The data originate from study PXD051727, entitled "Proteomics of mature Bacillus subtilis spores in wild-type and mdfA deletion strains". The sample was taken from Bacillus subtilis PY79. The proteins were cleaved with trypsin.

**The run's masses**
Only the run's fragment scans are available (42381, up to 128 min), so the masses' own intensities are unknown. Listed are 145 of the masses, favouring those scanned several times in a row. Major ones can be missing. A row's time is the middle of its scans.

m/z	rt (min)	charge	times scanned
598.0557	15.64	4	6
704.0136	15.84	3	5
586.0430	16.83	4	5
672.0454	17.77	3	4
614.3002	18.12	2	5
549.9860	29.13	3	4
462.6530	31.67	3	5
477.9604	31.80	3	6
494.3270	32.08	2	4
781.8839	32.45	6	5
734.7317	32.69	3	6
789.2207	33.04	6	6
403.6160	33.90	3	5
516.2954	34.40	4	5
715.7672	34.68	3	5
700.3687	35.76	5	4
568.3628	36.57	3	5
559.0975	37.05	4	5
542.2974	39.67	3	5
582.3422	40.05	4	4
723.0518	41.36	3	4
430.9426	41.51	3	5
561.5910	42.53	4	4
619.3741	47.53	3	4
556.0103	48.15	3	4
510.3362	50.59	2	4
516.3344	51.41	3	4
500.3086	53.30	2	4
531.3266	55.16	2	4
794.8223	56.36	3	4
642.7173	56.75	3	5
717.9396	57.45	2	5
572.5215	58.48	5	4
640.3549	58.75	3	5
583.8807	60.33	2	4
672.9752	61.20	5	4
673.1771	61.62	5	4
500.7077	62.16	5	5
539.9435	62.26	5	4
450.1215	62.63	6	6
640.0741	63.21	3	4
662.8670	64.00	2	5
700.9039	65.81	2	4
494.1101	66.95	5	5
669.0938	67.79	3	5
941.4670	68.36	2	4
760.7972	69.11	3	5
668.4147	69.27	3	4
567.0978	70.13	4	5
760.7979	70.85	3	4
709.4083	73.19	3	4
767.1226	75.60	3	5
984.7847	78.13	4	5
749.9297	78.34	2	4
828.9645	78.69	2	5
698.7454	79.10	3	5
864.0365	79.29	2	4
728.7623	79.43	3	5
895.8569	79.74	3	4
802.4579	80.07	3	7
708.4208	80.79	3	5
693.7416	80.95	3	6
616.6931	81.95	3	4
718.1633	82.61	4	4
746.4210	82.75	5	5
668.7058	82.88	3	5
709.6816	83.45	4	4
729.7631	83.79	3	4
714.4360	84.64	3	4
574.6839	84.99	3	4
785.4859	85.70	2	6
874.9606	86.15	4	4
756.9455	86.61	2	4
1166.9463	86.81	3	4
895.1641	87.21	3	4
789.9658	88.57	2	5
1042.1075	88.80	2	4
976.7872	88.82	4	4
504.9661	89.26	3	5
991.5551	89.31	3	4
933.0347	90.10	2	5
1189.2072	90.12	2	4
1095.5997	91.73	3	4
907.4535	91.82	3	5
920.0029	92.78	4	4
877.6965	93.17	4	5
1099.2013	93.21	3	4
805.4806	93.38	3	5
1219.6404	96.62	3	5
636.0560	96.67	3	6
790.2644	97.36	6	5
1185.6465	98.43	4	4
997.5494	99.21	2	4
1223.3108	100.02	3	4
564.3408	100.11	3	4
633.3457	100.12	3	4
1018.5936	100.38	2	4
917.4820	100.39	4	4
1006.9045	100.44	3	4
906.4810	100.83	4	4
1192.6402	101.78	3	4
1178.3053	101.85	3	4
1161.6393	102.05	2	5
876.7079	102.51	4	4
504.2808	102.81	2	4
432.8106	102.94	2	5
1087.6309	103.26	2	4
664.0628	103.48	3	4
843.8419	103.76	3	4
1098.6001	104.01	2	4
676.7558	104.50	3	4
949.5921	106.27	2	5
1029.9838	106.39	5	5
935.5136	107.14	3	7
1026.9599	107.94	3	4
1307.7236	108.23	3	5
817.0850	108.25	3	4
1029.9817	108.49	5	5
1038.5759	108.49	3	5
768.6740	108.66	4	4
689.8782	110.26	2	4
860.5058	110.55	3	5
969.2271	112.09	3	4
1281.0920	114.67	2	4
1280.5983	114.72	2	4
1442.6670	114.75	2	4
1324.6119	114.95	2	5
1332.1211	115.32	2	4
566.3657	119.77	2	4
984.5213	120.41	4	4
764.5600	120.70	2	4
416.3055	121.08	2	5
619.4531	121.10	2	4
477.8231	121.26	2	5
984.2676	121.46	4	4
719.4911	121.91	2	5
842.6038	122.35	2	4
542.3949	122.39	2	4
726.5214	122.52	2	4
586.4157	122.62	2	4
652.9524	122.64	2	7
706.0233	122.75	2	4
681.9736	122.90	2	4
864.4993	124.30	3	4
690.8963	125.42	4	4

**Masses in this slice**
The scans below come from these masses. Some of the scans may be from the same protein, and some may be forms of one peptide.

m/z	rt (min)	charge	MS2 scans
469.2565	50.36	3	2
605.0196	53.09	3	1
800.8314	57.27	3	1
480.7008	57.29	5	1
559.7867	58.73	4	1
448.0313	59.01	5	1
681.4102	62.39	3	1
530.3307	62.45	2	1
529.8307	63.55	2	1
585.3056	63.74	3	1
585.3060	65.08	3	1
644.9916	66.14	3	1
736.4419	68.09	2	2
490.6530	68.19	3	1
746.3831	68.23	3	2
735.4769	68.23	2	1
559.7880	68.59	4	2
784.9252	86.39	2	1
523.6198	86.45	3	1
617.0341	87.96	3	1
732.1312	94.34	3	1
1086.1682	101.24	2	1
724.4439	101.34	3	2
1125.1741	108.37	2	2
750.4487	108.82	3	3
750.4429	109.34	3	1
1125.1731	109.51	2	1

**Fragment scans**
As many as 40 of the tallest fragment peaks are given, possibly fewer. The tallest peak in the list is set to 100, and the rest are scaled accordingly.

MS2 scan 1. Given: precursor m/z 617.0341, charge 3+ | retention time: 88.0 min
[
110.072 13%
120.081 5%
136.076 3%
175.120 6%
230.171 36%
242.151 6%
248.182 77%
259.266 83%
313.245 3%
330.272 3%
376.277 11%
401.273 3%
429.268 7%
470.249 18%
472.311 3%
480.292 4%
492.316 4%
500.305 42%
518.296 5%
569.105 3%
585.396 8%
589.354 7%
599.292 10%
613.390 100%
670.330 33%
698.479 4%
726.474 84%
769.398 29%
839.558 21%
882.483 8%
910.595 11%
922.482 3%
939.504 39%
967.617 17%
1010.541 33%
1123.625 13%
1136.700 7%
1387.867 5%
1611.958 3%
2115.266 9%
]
What each peak is: imm. H at 110.07, y1 at 175.12, intact tag at 230.17, LAG internal at 242.15, a3 at 401.27, b3 at 429.27, y4 at 470.25, a4 at 472.31, b4 at 500.31, a5 at 585.40, y5 at 599.29, b5 at 613.39, y6 at 670.33, a6 at 698.48, b6 at 726.47, y7 at 769.40, b7 at 839.56, y8 at 882.48, b8 at 910.60, y9-NH3 at 922.48, y9 at 939.50, b9 at 967.62, y10 at 1010.54, y11 at 1123.63
Matches: {"[TMT6plex]-AGAALILAGLVAEGHTR": 0.99}
Source protein: UDP-N-acetylglucosamine 1-carboxyvinyltransferase 1 (murAA, P70965)

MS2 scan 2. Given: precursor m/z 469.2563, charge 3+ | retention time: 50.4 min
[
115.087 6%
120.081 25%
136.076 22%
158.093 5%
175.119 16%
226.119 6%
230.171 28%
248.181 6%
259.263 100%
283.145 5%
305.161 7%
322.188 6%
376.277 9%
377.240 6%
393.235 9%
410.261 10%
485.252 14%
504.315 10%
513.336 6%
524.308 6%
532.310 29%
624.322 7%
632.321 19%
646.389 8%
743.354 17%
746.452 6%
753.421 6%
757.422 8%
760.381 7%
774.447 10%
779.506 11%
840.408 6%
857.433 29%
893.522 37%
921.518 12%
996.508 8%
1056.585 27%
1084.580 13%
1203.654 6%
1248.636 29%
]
What each peak is: imm. F at 120.08, imm. Y at 136.08, y1-NH3 at 158.09, y1 at 175.12, PQ internal at 226.12, intact tag at 230.17, y2-NH3 at 305.16, y2 at 322.19, b1 at 393.24, y3 at 485.25, b2-NH3 at 532.31, y4 at 632.32, b3 at 646.39, y5-NH3 at 743.35, a4 at 746.45, b4-NH3 at 757.42, y5 at 760.38, b4 at 774.45, y6-NH3 at 840.41, y6 at 857.43, a5 at 893.52, b5 at 921.52, y7-NH3 at 996.51, a6 at 1056.59, b6 at 1084.58
Matches: {"[TMT6plex]-YRPQFYFR": 0.99}
Source protein: Elongation factor Tu (tuf, P33166)

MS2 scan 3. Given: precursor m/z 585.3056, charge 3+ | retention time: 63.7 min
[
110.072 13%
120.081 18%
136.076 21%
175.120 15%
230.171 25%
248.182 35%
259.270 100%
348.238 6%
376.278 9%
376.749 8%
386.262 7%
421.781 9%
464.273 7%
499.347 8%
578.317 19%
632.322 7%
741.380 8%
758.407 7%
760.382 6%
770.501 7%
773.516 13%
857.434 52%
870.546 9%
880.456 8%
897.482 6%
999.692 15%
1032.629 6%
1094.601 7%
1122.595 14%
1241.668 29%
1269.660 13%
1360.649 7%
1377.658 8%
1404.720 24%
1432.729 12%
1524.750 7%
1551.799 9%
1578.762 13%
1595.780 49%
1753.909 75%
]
Against scan 2, this peptide measures about 348.15 Da heavier. The peaks in common include scan 2's y1, y4, y5 and y6. Moved by the same mass: that scan's b1 to 741.38 (b4 here), b4 to 1122.60 (b7 here), b5 to 1269.66 (b8 here), b6 to 1432.73 (b9 here).
What each peak is: imm. F at 120.08, imm. Y at 136.08, y1 at 175.12, intact tag at 230.17, b2 at 464.27, b3 at 578.32, y4 at 632.32, b4 at 741.38, y5 at 760.38, y6 at 857.43, b5-NH3 at 880.46, b5 at 897.48, a7 at 1094.60, b7 at 1122.60, a8 at 1241.67, b8 at 1269.66, y10-NH3 at 1360.65, b9 at 1432.73, precursor at 1753.91
Matches: {"[TMT6plex]-FSNYRPQFYFR": 0.99}
Source protein: Elongation factor Tu (tuf, P33166)

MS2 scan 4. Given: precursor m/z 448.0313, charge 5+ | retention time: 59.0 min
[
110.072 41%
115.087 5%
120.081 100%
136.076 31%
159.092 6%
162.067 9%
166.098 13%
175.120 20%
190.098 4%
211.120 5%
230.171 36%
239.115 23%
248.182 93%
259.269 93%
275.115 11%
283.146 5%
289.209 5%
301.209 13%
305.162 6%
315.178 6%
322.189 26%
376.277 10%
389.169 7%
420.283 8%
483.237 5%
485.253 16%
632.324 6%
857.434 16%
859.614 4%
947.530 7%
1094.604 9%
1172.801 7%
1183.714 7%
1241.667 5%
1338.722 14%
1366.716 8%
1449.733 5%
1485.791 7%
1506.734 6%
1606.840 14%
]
Against scan 3, this peptide measures about 482.23 Da heavier. Recurring here: that scan's y1, y4 and y6.
What each peak is: imm. H at 110.07, imm. F at 120.08, imm. Y at 136.08, y1 at 175.12, intact tag at 230.17, y2-NH3 at 305.16, y2 at 322.19, y3 at 485.25, y4 at 632.32, y6 at 857.43, y11-H2O at 1506.73
Matches: {"[TMT6plex]-HTPFFSNYRPQFYFR": 0.90}
Source protein: Elongation factor Tu (tuf, P33166)

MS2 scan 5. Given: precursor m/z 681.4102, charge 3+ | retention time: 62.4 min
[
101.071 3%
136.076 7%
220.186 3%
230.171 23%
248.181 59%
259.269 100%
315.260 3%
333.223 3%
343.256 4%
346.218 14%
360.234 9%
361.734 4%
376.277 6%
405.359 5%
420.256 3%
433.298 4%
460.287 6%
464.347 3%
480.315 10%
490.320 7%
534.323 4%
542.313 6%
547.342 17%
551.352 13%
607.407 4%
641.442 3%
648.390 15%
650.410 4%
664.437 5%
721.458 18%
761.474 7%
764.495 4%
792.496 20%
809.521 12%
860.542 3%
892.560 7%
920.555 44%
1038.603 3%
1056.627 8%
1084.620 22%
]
What each peak is: imm. Q at 101.07, imm. Y at 136.08, intact tag at 230.17, a1 at 315.26, b1 at 343.26, y1 at 376.28, y2 at 433.30, b2 at 480.32, y3 at 490.32, b8²⁺ at 542.31, y4 at 547.34, b3 at 551.35, y5 at 648.39, b4 at 664.44, b5 at 721.46, y6 at 761.47, a6 at 764.50, b6 at 792.50, y7 at 860.54, a7 at 892.56, b7 at 920.56
Matches: {"[TMT6plex]-IHALGAQYVVITGGGK[TMT6plex]": 0.99}
Source protein: Pyridoxine kinase (pdxK, P39610)

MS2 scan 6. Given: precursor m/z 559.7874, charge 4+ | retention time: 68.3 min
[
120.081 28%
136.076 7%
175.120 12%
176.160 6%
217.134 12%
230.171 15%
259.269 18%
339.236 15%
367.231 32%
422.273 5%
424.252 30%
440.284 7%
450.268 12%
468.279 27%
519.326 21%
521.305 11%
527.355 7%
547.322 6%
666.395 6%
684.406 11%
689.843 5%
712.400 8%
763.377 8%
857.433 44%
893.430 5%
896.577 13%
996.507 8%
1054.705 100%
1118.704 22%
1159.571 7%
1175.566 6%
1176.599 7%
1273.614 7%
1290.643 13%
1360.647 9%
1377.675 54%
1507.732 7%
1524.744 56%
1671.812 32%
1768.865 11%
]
What each peak is: imm. F at 120.08, imm. Y at 136.08, y1 at 175.12, intact tag at 230.17, a1 at 339.24, b1 at 367.23, a2 at 440.28, b2-H2O at 450.27, b2 at 468.28, b3-H2O at 547.32, a4 at 684.41, b4 at 712.40, y6 at 857.43, y7-NH3 at 996.51, y8-NH3 at 1159.57, y8 at 1176.60, y9-NH3 at 1273.61, y9 at 1290.64, y10-NH3 at 1360.65, y10 at 1377.68, y11 at 1524.74, y12 at 1671.81, y13 at 1768.87
Matches: {"[TMT6plex]-HTPFFSNYRPQFYFR": 0.99}
Source protein: Elongation factor Tu (tuf, P33166)

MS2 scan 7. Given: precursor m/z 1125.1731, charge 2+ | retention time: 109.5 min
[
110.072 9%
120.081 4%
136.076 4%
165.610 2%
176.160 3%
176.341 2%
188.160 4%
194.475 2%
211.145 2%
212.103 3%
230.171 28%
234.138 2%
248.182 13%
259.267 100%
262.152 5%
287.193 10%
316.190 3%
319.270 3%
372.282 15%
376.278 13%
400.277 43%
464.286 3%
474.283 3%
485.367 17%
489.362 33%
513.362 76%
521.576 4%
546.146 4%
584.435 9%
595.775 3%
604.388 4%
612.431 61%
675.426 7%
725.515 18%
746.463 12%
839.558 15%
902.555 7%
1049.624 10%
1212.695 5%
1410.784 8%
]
What each peak is: imm. F at 120.08, imm. Y at 136.08, NP internal at 212.10, intact tag at 230.17, b1 at 287.19, a2 at 372.28, y1 at 376.28, b2 at 400.28, a3 at 485.37, y2 at 489.36, b3 at 513.36, a4 at 584.44, y3 at 604.39, b4 at 612.43, y4 at 675.43, b5 at 725.52, y5 at 746.46, b6 at 839.56, y7 at 902.56, y8 at 1049.62, y9 at 1212.70, y11 at 1410.78
Matches: {"[TMT6plex]-GLLVINPTYFGVAADLK[TMT6plex]": 0.99}
Source protein: Arginine decarboxylase (speA, P21885)

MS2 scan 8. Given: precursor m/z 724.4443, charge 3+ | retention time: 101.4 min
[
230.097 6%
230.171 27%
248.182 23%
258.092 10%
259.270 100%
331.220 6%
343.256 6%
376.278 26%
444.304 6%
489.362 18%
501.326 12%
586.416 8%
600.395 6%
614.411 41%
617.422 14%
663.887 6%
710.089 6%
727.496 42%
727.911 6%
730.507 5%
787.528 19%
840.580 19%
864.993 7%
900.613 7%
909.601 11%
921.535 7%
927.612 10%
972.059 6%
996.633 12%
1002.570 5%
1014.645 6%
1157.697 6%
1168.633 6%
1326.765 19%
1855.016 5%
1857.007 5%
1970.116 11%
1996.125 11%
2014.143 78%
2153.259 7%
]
What each peak is: PC[Carbamidomethyl]-CO internal at 230.10, intact tag at 230.17, PC[Carbamidomethyl] internal at 258.09, b1 at 343.26, y1 at 376.28, b2 at 444.30, y2 at 489.36, b3 at 501.33, a4 at 586.42, y3-NH3 at 600.40, b4 at 614.41, y3 at 617.42, b5 at 727.50, y4 at 730.51, y5 at 787.53, b6 at 840.58, y6 at 900.61, b7-H2O at 909.60, b7 at 927.61, b8-H2O at 996.63, b8 at 1014.65, y8 at 1157.70
Matches: {"[TMT6plex]-ITGIILSSPC[Carbamidomethyl]LGLQIK[TMT6plex]": 0.99}
Source protein: Phospholipase YtpA (ytpA, O34705)

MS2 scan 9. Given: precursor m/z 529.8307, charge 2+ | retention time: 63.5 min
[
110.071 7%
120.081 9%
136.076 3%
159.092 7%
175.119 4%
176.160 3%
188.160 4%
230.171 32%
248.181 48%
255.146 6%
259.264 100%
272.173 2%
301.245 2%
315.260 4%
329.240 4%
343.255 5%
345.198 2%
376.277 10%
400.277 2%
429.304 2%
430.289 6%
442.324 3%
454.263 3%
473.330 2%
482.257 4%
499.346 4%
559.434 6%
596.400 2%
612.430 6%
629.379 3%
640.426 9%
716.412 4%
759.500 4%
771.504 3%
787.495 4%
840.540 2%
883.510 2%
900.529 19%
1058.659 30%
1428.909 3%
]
What each peak is: imm. F at 120.08, y1 at 175.12, intact tag at 230.17, y2-NH3 at 255.15, y2 at 272.17, a1 at 315.26, b1 at 343.26, b2 at 430.29, a3 at 499.35, a4 at 612.43, y5 at 629.38, b4 at 640.43, y6 at 716.41, a5 at 759.50, b5 at 787.50, precursor at 1058.66
Matches: {"[TMT6plex]-LSPLFPR": 0.98}
Source protein: Probable metallo-hydrolase YflN (yflN, O34409)

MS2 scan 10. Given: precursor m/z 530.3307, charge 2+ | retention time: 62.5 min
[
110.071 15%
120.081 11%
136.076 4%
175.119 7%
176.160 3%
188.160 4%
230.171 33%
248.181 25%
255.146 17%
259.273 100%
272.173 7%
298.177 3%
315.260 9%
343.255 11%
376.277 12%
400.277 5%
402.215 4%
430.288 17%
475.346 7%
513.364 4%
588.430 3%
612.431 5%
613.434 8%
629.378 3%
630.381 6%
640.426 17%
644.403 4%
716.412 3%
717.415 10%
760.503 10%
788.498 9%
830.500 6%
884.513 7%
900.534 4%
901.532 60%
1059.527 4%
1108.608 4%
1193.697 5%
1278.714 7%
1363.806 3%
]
What each peak is: imm. F at 120.08, y1 at 175.12, intact tag at 230.17, y2-NH3 at 255.15, y2 at 272.17, SPL internal at 298.18, a1 at 315.26, b1 at 343.26, y3-NH3 at 402.22, b2 at 430.29, a4 at 612.43, a4 M+1 at 613.43, y5 at 629.38, y5 M+1 at 630.38, b4 at 640.43, y6 at 716.41, y6 M+1 at 717.42
Matches: {"[TMT6plex]-LSPLFPR selected as M+1": 0.99}
Source protein: Probable metallo-hydrolase YflN (yflN, O34409)

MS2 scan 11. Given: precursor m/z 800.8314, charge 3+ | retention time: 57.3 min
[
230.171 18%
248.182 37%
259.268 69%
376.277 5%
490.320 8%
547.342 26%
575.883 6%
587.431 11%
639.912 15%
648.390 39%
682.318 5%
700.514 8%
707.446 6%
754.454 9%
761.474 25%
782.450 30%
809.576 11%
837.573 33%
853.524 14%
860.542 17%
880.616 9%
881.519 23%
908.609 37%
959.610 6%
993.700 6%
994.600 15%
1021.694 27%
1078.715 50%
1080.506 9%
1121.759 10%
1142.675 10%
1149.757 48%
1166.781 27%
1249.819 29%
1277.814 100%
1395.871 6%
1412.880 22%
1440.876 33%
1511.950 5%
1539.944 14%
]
What each peak is: intact tag at 230.17, y1 at 376.28, y3 at 490.32, y4 at 547.34, b1 at 587.43, y5 at 648.39, b2 at 700.51, y6 at 761.47, a3 at 809.58, b3 at 837.57, y7 at 860.54, a4 at 880.62, b4 at 908.61, y8 at 959.61, a5 at 993.70, b5 at 1021.69, b6 at 1078.72, a7 at 1121.76, b7 at 1149.76, a8 at 1249.82, b8 at 1277.81, a9 at 1412.88, b9 at 1440.88, a10 at 1511.95, b10 at 1539.94
Matches: {"[TMT6plex]-K[TMT6plex]IHALGAQYVVITGGGK[TMT6plex] selected as M+1": 0.99}
Source protein: Pyridoxine kinase (pdxK, P39610)

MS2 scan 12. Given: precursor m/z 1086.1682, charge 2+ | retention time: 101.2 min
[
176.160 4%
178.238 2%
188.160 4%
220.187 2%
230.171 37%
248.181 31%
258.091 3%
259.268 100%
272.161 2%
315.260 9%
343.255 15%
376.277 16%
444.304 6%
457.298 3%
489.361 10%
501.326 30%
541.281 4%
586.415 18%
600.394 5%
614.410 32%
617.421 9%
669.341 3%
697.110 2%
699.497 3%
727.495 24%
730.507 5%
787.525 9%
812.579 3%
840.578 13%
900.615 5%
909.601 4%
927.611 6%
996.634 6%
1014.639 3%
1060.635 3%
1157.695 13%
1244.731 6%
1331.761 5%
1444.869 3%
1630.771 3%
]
Same neutral mass as scan 8, at another charge and at about the same time. Shared peaks include scan 8's b8, y1, y2, y3, y4, y5, y6 and y8.
What each peak is: intact tag at 230.17, PC[Carbamidomethyl] internal at 258.09, TGI internal at 272.16, a1 at 315.26, b1 at 343.26, y1 at 376.28, b2 at 444.30, y2 at 489.36, b3 at 501.33, PC[Carbamidomethyl]LGL internal at 541.28, a4 at 586.42, y3-NH3 at 600.39, b4 at 614.41, y3 at 617.42, PC[Carbamidomethyl]LGLQ internal at 669.34, a5 at 699.50, b5 at 727.50, y4 at 730.51, y5 at 787.53, a6 at 812.58, b6 at 840.58, y6 at 900.62, b7-H2O at 909.60, b7 at 927.61, b8-H2O at 996.63, b8 at 1014.64, y7 at 1060.64, y8 at 1157.70, y9 at 1244.73, y10 at 1331.76
Matches: {"[TMT6plex]-ITGIILSSPC[Carbamidomethyl]LGLQIK[TMT6plex]": 0.99}
Source protein: Phospholipase YtpA (ytpA, O34705)

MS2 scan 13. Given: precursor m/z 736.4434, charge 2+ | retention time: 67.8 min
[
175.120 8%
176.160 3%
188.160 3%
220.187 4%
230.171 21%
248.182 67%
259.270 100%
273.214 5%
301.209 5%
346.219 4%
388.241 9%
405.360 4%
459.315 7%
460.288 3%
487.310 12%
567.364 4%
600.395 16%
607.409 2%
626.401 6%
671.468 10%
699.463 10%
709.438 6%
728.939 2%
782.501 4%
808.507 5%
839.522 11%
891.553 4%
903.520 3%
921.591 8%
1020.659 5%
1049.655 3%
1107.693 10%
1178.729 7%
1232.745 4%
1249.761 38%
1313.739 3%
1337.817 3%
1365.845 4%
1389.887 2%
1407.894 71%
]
What each peak is: y1 at 175.12, intact tag at 230.17, a1 at 273.21, b1 at 301.21, b2 at 388.24, a3 at 459.32, b3 at 487.31, b4 at 600.40, y6 at 626.40, a5 at 671.47, b5 at 699.46, y7-CH4SO at 709.44, b6-CH4SO at 782.50, y8-CH4SO at 808.51, b7-CH4SO at 839.52, b7 at 903.52, y9-CH4SO at 921.59, y10-CH4SO at 1020.66, b9-CH4SO at 1049.66, y11-CH4SO at 1107.69
Matches: {"[TMT6plex]-ASVLVM[Oxidation]GPLLAR": 0.99}
Source protein: UDP-N-acetylglucosamine 1-carboxyvinyltransferase 1 (murAA, P70965)

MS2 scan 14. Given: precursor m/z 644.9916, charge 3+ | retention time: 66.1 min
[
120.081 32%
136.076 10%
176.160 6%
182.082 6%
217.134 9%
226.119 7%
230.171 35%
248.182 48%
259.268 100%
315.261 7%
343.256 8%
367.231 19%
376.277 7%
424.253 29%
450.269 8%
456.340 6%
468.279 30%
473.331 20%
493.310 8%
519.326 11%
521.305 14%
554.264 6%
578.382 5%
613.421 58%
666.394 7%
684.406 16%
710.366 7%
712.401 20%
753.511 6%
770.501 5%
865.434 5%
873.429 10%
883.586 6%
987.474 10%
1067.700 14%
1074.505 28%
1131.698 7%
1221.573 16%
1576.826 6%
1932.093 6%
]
Against scan 6, this peptide measures about 303.17 Da lighter. Shared peaks include scan 6's b1, b2 and b4. Shifted by that mass: scan 6's y6 to 554.26 (y4 here), y8 to 873.43 (y6 here), y9 to 987.47 (y7 here), y10 to 1074.51 (y8 here), y11 to 1221.57 (y9 here).
What each peak is: imm. F at 120.08, imm. Y at 136.08, y1 at 182.08, intact tag at 230.17, b1 at 367.23, b2-H2O at 450.27, b2 at 468.28, y4 at 554.26, a4 at 684.41, y5 at 710.37, b4 at 712.40, y6 at 873.43, y7 at 987.47, y8 at 1074.51, y9 at 1221.57
Matches: {"[TMT6plex]-HTPFFSNYRPQFY": 0.99}
Source protein: Elongation factor Tu (tuf, P33166)

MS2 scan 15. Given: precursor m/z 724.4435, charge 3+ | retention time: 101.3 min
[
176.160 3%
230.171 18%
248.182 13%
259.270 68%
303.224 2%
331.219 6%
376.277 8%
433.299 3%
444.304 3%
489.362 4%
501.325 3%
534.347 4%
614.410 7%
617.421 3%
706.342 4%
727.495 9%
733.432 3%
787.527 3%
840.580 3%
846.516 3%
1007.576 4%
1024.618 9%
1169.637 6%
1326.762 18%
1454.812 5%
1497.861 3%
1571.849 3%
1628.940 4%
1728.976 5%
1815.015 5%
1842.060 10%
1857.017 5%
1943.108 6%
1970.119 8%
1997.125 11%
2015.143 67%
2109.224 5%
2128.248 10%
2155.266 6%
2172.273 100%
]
Same precursor as scan 8 and at about the same time. Shared peaks include that scan's b3, b4, b5, b6, y1, y2, y3 and y5.
What each peak is: intact tag at 230.17, y1 at 376.28, b2 at 444.30, y2 at 489.36, b3 at 501.33, b4 at 614.41, y3 at 617.42, b5 at 727.50, y5 at 787.53, b6 at 840.58
Matches: {"[TMT6plex]-ITGIILSSPC[Carbamidomethyl]LGLQIK[TMT6plex]": 0.90}
Source protein: Phospholipase YtpA (ytpA, O34705)

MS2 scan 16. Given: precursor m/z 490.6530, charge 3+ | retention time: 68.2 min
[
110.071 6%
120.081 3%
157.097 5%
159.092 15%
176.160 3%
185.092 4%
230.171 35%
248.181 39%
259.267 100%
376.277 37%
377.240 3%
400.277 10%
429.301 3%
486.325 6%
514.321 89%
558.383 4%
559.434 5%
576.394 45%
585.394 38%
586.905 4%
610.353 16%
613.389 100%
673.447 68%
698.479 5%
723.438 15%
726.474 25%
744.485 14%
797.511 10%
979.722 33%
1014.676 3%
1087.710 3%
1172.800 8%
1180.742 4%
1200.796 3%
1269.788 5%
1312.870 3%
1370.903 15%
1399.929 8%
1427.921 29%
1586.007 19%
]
What each peak is: PS-CO internal at 157.10, PS internal at 185.09, intact tag at 230.17, y1 at 376.28, b2 at 400.28, a3 at 486.33, b3 at 514.32, y3-H2O at 558.38, y3 at 576.39, a4 at 585.39, b4 at 613.39, y4 at 673.45, a5 at 698.48, b5 at 726.47, y5 at 744.49, b6 at 797.51
Matches: {"[TMT6plex]-GLNVIAPSLK[TMT6plex]": 0.99}
Source protein: Phospholipase YtpA (ytpA, O34705)

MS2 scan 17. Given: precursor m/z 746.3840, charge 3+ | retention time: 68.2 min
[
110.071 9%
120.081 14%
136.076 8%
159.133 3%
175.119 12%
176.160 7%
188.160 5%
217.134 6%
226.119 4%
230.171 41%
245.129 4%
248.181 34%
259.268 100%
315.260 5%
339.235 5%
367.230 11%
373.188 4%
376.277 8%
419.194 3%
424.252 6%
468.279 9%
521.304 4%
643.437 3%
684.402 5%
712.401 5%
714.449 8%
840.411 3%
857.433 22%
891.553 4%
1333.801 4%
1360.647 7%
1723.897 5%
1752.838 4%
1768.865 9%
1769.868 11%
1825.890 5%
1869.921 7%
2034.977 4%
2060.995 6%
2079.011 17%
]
What each peak is: imm. H at 110.07, imm. F at 120.08, imm. Y at 136.08, y1 at 175.12, intact tag at 230.17, a1 at 339.24, b1 at 367.23, PQF internal at 373.19, b2 at 468.28, a4 at 684.40, b4 at 712.40, y6-NH3 at 840.41, y6 at 857.43, y10-NH3 at 1360.65, y13 at 1768.87, y13 M+1 at 1769.87, y14 at 1869.92
Matches: {"[TMT6plex]-HTPFFSNYRPQFYFR selected as M+1": 0.85}
Source protein: Elongation factor Tu (tuf, P33166)

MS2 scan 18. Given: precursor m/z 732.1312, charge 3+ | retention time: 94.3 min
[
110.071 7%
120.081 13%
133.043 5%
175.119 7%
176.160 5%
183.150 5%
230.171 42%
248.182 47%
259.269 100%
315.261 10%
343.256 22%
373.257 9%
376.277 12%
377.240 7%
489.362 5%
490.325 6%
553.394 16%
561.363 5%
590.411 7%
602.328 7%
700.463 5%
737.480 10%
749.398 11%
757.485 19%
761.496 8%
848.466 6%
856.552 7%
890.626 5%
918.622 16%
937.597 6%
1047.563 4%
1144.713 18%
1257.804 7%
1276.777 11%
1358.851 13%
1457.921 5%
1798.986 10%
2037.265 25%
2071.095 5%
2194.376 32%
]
What each peak is: imm. F at 120.08, intact tag at 230.17, y1 at 376.28, b1 at 377.24, y2 at 489.36, b2 at 490.33, b3 at 561.36, y3 at 590.41, y4 at 737.48, a4 at 890.63, b4 at 918.62, y6 at 937.60, b6 at 1144.71, b7 at 1257.80, y9 at 1276.78, b8 at 1358.85, b9 at 1457.92
Matches: {"[TMT6plex]-FLAK[TMT6plex]PEITVFTLK[TMT6plex]": 0.99}
Source protein: Uncharacterized metallophosphoesterase YkuE (ykuE, O34870)

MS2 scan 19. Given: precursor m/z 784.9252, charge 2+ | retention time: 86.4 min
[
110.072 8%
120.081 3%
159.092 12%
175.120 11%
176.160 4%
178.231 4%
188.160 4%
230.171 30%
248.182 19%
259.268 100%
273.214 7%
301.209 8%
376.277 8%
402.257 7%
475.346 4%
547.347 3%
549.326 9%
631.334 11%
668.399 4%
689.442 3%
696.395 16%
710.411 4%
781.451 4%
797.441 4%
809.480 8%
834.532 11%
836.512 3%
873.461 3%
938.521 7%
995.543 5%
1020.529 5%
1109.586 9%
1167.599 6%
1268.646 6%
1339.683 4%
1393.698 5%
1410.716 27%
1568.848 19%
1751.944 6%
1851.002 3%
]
What each peak is: imm. F at 120.08, imm. W at 159.09, y1 at 175.12, intact tag at 230.17, a1 at 273.21, b1 at 301.21, b2 at 402.26, b3 at 549.33, y5 at 631.33, a4 at 668.40, b4 at 696.40, b5 at 809.48, y7 at 873.46, b6 at 938.52, b7 at 995.54, y8 at 1020.53, b8 at 1109.59, y9 at 1167.60, y10 at 1268.65, precursor at 1568.85
Matches: {"[TMT6plex]-ATFFLEGNWVR": 0.99}
Source protein: Uncharacterized protein YlxY (ylxY, P50850)

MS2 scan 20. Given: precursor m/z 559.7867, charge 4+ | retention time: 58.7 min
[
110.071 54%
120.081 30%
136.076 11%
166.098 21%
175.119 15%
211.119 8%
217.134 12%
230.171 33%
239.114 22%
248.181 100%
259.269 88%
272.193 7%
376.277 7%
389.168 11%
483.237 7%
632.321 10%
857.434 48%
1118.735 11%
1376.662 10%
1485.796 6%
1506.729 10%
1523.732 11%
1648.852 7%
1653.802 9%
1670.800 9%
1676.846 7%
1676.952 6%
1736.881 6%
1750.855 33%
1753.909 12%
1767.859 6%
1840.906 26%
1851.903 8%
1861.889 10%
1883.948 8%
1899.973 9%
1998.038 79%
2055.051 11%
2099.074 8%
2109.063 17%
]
The same neutral mass as scan 4, in a different charge state and at about the same time. Recurring here: that scan's y1, y4 and y6.
What each peak is: imm. H at 110.07, imm. F at 120.08, imm. Y at 136.08, y1 at 175.12, intact tag at 230.17, y4 at 632.32, y6 at 857.43, y11-H2O at 1506.73, y12-H2O at 1653.80, y13-H2O at 1750.86, y14-H2O at 1851.90
Matches: {"[TMT6plex]-HTPFFSNYRPQFYFR": 0.60}
Source protein: Elongation factor Tu (tuf, P33166), if the peptide is right

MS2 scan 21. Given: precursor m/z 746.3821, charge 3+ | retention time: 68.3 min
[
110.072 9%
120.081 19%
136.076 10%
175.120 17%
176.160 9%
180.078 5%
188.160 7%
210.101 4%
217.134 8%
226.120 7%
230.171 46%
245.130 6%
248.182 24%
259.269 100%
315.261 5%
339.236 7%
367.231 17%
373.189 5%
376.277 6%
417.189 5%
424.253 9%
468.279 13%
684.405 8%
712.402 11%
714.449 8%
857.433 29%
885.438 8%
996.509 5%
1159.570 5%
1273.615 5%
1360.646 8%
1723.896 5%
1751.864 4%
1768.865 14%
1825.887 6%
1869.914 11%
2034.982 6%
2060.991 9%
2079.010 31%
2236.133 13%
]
What each peak is: imm. H at 110.07, imm. F at 120.08, imm. Y at 136.08, y1 at 175.12, intact tag at 230.17, a1 at 339.24, b1 at 367.23, PQF internal at 373.19, b2 at 468.28, a4 at 684.41, b4 at 712.40, y6 at 857.43, y7-NH3 at 996.51, y8-NH3 at 1159.57, y9-NH3 at 1273.62, y10-NH3 at 1360.65, y13 at 1768.87, y14 at 1869.91, precursor at 2236.13
Matches: {"[TMT6plex]-HTPFFSNYRPQFYFR selected as M+1": 0.90}
Source protein: Elongation factor Tu (tuf, P33166)

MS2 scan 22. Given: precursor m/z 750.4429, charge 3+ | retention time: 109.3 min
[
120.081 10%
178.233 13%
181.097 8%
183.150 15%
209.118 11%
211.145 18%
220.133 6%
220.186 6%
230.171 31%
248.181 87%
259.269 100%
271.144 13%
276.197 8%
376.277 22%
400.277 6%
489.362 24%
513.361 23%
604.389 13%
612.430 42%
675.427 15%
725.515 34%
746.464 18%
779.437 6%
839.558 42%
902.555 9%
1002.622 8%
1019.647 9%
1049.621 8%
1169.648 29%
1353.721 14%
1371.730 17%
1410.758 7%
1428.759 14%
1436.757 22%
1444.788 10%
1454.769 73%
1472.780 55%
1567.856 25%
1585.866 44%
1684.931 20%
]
The same neutral mass as scan 7, at another charge and at about the same time. Recurring here: that scan's b6, y1, y2, y3, y4, y5, y7 and y8.
What each peak is: imm. F at 120.08, intact tag at 230.17, y1 at 376.28, b2 at 400.28, y2 at 489.36, b3 at 513.36, y3 at 604.39, b4 at 612.43, y4 at 675.43, b5 at 725.52, y5 at 746.46, b6 at 839.56, y7 at 902.56, b8-H2O at 1019.65, y8 at 1049.62
Matches: {"[TMT6plex]-GLLVINPTYFGVAADLK[TMT6plex]": 0.90}
Source protein: Arginine decarboxylase (speA, P21885)

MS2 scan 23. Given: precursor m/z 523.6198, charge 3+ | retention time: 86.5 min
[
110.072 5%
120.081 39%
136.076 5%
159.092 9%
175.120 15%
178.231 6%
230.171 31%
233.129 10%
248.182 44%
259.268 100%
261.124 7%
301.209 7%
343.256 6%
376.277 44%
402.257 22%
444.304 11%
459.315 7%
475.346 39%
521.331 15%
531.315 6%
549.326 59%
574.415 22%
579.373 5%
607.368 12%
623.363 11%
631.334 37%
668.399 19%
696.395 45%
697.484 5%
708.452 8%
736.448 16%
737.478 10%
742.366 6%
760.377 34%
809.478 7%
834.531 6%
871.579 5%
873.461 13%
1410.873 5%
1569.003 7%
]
Same neutral mass as scan 19, in a different charge state and at about the same time. Recurring here: that scan's b1, b2, b3, b4, b5, y1, y5 and y7.
What each peak is: imm. F at 120.08, imm. W at 159.09, y1 at 175.12, intact tag at 230.17, b1 at 301.21, b2 at 402.26, a3 at 521.33, b3-H2O at 531.32, b3 at 549.33, y5 at 631.33, a4 at 668.40, b4 at 696.40, y6-H2O at 742.37, y6 at 760.38, b5 at 809.48, y7 at 873.46
Matches: {"[TMT6plex]-ATFFLEGNWVR": 0.99}
Source protein: Uncharacterized protein YlxY (ylxY, P50850)

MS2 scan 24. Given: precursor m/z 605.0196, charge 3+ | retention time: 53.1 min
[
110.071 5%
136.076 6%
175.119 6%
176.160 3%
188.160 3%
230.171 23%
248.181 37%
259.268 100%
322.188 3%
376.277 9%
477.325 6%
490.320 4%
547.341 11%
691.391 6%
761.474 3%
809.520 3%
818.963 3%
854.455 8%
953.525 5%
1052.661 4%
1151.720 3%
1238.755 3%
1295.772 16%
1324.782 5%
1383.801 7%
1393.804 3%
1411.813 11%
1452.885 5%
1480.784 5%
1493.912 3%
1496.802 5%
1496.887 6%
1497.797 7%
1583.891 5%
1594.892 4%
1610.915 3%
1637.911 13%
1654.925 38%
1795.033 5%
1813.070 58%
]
Against scan 5, this peptide measures about 229.17 Da lighter. Shared peaks include that scan's y1, y3, y4 and y6. Shifted by that mass: that scan's b3 to 322.19, b7 to 691.39.
What each peak is: imm. H at 110.07, imm. Y at 136.08, intact tag at 230.17, b3 at 322.19, y1 at 376.28, y3 at 490.32, y4 at 547.34, b7 at 691.39, y6 at 761.47, b8 at 854.46, b9 at 953.53, precursor at 1813.07
Matches: {"IHALGAQYVVITGGGK[TMT6plex]": 0.90}
Source protein: Pyridoxine kinase (pdxK, P39610)

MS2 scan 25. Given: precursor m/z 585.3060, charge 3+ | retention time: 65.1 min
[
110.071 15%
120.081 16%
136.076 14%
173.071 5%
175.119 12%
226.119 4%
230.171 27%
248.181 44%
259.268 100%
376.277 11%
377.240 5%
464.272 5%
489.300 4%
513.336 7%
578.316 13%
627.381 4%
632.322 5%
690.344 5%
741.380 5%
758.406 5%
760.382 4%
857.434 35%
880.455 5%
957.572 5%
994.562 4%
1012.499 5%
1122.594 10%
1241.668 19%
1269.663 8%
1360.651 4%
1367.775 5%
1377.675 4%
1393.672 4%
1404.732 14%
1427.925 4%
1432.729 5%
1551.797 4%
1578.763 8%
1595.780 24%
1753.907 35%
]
Same precursor as scan 3. Recurring here: scan 3's b4, b7, b8, b9, y1, y4, y5 and y6.
What each peak is: imm. F at 120.08, imm. Y at 136.08, y1 at 175.12, intact tag at 230.17, b1 at 377.24, b2 at 464.27, b3 at 578.32, y4 at 632.32, b4 at 741.38, y5 at 760.38, y6 at 857.43, b5-NH3 at 880.46, b7 at 1122.59, a8 at 1241.67, b8 at 1269.66, y10-NH3 at 1360.65, y10 at 1377.68, a9 at 1404.73, b9 at 1432.73, precursor at 1753.91
Matches: {"[TMT6plex]-FSNYRPQFYFR": 0.99}
Source protein: Elongation factor Tu (tuf, P33166)

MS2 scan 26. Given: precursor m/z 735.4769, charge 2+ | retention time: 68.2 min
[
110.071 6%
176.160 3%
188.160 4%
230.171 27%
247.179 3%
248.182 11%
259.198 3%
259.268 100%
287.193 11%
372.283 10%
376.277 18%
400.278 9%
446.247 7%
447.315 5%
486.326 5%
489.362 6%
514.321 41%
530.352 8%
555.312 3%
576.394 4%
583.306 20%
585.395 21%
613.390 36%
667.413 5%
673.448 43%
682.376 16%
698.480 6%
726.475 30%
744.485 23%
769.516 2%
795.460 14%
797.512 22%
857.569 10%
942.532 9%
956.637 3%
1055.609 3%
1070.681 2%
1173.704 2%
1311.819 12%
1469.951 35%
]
The same neutral mass as scan 16, at another charge and at about the same time. Shared peaks include scan 16's b3, b4, b5, b6, y1, y3, y4 and y5.
What each peak is: intact tag at 230.17, a1 at 259.20, b1 at 287.19, a2 at 372.28, y1 at 376.28, b2 at 400.28, a3 at 486.33, y2 at 489.36, b3 at 514.32, y3 at 576.39, a4 at 585.40, b4 at 613.39, y4 at 673.45, a5 at 698.48, b5 at 726.48, y5 at 744.49, a6 at 769.52, b6 at 797.51, y6 at 857.57, y7 at 956.64, y8 at 1070.68, precursor at 1469.95
Matches: {"[TMT6plex]-GLNVIAPSLK[TMT6plex]": 0.99}
Source protein: Phospholipase YtpA (ytpA, O34705)

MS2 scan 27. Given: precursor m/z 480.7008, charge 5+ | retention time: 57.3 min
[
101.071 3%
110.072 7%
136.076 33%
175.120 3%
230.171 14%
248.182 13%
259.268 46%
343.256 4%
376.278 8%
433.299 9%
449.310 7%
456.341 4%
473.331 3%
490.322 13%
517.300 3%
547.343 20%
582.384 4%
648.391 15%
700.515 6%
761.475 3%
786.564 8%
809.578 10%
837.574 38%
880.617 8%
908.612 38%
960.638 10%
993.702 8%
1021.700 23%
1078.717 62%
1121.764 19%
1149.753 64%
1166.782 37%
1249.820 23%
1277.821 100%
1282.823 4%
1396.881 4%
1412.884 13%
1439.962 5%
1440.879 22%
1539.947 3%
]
Relative to scan 5, this peptide measures about 357.26 Da heavier. The peaks in common include that scan's y1, y2, y3, y4, y5 and y6. Moved by the same mass: scan 5's b1 to 700.52 (b2 here), b2 to 837.57 (b3 here), b3 to 908.61 (b4 here), b4 to 1021.70 (b5 here), b5 to 1078.72 (b6 here).
What each peak is: imm. Q at 101.07, imm. H at 110.07, imm. Y at 136.08, intact tag at 230.17, y1 at 376.28, y2 at 433.30, y3 at 490.32, y4 at 547.34, y5 at 648.39, b2 at 700.52, y6 at 761.48, a3 at 809.58, b3 at 837.57, a4 at 880.62, b4 at 908.61, a5 at 993.70, b5 at 1021.70, b6 at 1078.72, a7 at 1121.76, b7 at 1149.75, a8 at 1249.82, b8 at 1277.82, a9 at 1412.88, b9 at 1440.88, b10 at 1539.95
Matches: {"[TMT6plex]-K[TMT6plex]IHALGAQYVVITGGGK[TMT6plex]": 0.98}
Source protein: Pyridoxine kinase (pdxK, P39610)

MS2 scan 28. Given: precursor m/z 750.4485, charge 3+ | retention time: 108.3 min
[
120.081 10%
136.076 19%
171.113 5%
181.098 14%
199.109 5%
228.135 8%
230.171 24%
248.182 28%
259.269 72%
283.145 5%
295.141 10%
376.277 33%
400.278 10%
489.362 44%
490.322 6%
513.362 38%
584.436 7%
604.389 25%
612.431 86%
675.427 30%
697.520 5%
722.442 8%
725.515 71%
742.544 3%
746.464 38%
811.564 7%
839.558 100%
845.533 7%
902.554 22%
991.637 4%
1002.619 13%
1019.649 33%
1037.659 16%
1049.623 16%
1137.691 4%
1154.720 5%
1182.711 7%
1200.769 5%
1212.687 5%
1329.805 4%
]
Same neutral mass as scan 7, at another charge. The peaks in common include scan 7's y1, y2, y3, y4, y5, y7, y8 and y9.
What each peak is: imm. F at 120.08, imm. Y at 136.08, VA internal at 171.11, PT-H2O internal at 181.10, PT internal at 199.11, IN internal at 228.14, intact tag at 230.17, y1 at 376.28, b2 at 400.28, y2 at 489.36, b3 at 513.36, a4 at 584.44, y3 at 604.39, b4 at 612.43, y4 at 675.43, a5 at 697.52, b5 at 725.52, y5 at 746.46, a6 at 811.56, b6 at 839.56, y6 at 845.53, y7 at 902.55, b8-H2O at 1019.65, b8 at 1037.66, y8 at 1049.62, b9-H2O at 1182.71, y9 at 1212.69
Matches: {"[TMT6plex]-GLLVINPTYFGVAADLK[TMT6plex]": 0.99}
Source protein: Arginine decarboxylase (speA, P21885)

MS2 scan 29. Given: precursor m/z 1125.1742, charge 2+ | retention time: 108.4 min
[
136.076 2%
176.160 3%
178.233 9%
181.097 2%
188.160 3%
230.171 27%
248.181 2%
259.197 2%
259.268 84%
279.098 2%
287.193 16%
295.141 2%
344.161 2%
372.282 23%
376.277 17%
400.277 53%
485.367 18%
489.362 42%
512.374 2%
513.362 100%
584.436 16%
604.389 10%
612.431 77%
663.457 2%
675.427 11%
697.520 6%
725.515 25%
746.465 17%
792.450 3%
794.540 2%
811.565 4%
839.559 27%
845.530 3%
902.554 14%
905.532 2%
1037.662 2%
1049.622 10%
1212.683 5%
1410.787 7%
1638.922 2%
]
The same precursor as scan 7. Recurring here: scan 7's y2, y3, y4, y5, y7, y8, y9 and y11.
What each peak is: imm. Y at 136.08, intact tag at 230.17, a1 at 259.20, b1 at 287.19, a2 at 372.28, y1 at 376.28, b2 at 400.28, a3 at 485.37, y2 at 489.36, b3 at 513.36, a4 at 584.44, y3 at 604.39, b4 at 612.43, y4 at 675.43, a5 at 697.52, b5 at 725.52, y5 at 746.47, a6 at 811.57, b6 at 839.56, y6 at 845.53, y7 at 902.55, b8 at 1037.66, y8 at 1049.62, y9 at 1212.68, y11 at 1410.79
Matches: {"[TMT6plex]-GLLVINPTYFGVAADLK[TMT6plex]": 0.99}
Source protein: Arginine decarboxylase (speA, P21885)

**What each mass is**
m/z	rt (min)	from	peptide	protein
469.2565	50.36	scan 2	[TMT6plex]-YRPQFYFR	tuf
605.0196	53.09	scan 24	IHALGAQYVVITGGGK[TMT6plex]	pdxK
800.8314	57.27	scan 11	[TMT6plex]-K[TMT6plex]IHALGAQYVVITGGGK[TMT6plex] selected as M+1	pdxK
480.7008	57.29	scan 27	[TMT6plex]-K[TMT6plex]IHALGAQYVVITGGGK[TMT6plex]	pdxK
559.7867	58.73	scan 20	[TMT6plex]-HTPFFSNYRPQFYFR (uncertain)	tuf, if the peptide is right
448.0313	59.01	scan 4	[TMT6plex]-HTPFFSNYRPQFYFR	tuf
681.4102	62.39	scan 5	[TMT6plex]-IHALGAQYVVITGGGK[TMT6plex]	pdxK
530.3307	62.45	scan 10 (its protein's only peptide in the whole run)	[TMT6plex]-LSPLFPR selected as M+1	yflN (rests on one peptide)
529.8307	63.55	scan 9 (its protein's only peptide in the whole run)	[TMT6plex]-LSPLFPR	yflN (rests on one peptide)
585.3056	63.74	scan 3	[TMT6plex]-FSNYRPQFYFR	tuf
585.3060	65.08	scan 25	[TMT6plex]-FSNYRPQFYFR	tuf
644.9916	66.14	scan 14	[TMT6plex]-HTPFFSNYRPQFY	tuf
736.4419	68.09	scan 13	[TMT6plex]-ASVLVM[Oxidation]GPLLAR	murAA
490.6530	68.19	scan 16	[TMT6plex]-GLNVIAPSLK[TMT6plex]	ytpA
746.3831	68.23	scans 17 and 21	[TMT6plex]-HTPFFSNYRPQFYFR selected as M+1	tuf
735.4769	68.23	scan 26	[TMT6plex]-GLNVIAPSLK[TMT6plex]	ytpA
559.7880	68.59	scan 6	[TMT6plex]-HTPFFSNYRPQFYFR	tuf
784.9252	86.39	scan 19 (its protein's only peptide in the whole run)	[TMT6plex]-ATFFLEGNWVR	ylxY (rests on one peptide)
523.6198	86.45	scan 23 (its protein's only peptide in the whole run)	[TMT6plex]-ATFFLEGNWVR	ylxY (rests on one peptide)
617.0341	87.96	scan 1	[TMT6plex]-AGAALILAGLVAEGHTR	murAA
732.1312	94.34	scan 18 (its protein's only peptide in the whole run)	[TMT6plex]-FLAK[TMT6plex]PEITVFTLK[TMT6plex]	ykuE (rests on one peptide)
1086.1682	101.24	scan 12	[TMT6plex]-ITGIILSSPC[Carbamidomethyl]LGLQIK[TMT6plex]	ytpA
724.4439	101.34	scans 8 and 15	[TMT6plex]-ITGIILSSPC[Carbamidomethyl]LGLQIK[TMT6plex]	ytpA
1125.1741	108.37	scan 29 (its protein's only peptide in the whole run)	[TMT6plex]-GLLVINPTYFGVAADLK[TMT6plex]	speA (rests on one peptide)
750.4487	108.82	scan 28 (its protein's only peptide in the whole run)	[TMT6plex]-GLLVINPTYFGVAADLK[TMT6plex]	speA (rests on one peptide)
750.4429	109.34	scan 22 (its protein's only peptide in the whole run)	[TMT6plex]-GLLVINPTYFGVAADLK[TMT6plex]	speA (rests on one peptide)
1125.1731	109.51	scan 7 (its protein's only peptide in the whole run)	[TMT6plex]-GLLVINPTYFGVAADLK[TMT6plex]	speA (rests on one peptide)

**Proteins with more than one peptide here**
- Scans 1 and 13: 2 peptides of UDP-N-acetylglucosamine 1-carboxyvinyltransferase 1 (murAA, P70965). These scans cover residues 94-105 and 373-389 of its 436 residues.
- Scans 2, 3, 4, 6, 14, 17, 21 and 25: 4 peptides of Elongation factor Tu (tuf, P33166). These scans cover residues 322-336 of its 396 residues. Scan 20 may belong here too.
- Scans 5, 11, 24 and 27: 2 peptides of Pyridoxine kinase (pdxK, P39610). These scans cover residues 166-182 of its 271 residues.
- Scans 8, 12, 15, 16 and 26: 2 peptides of Phospholipase YtpA (ytpA, O34705). These scans cover residues 106-121 and 132-141 of its 259 residues.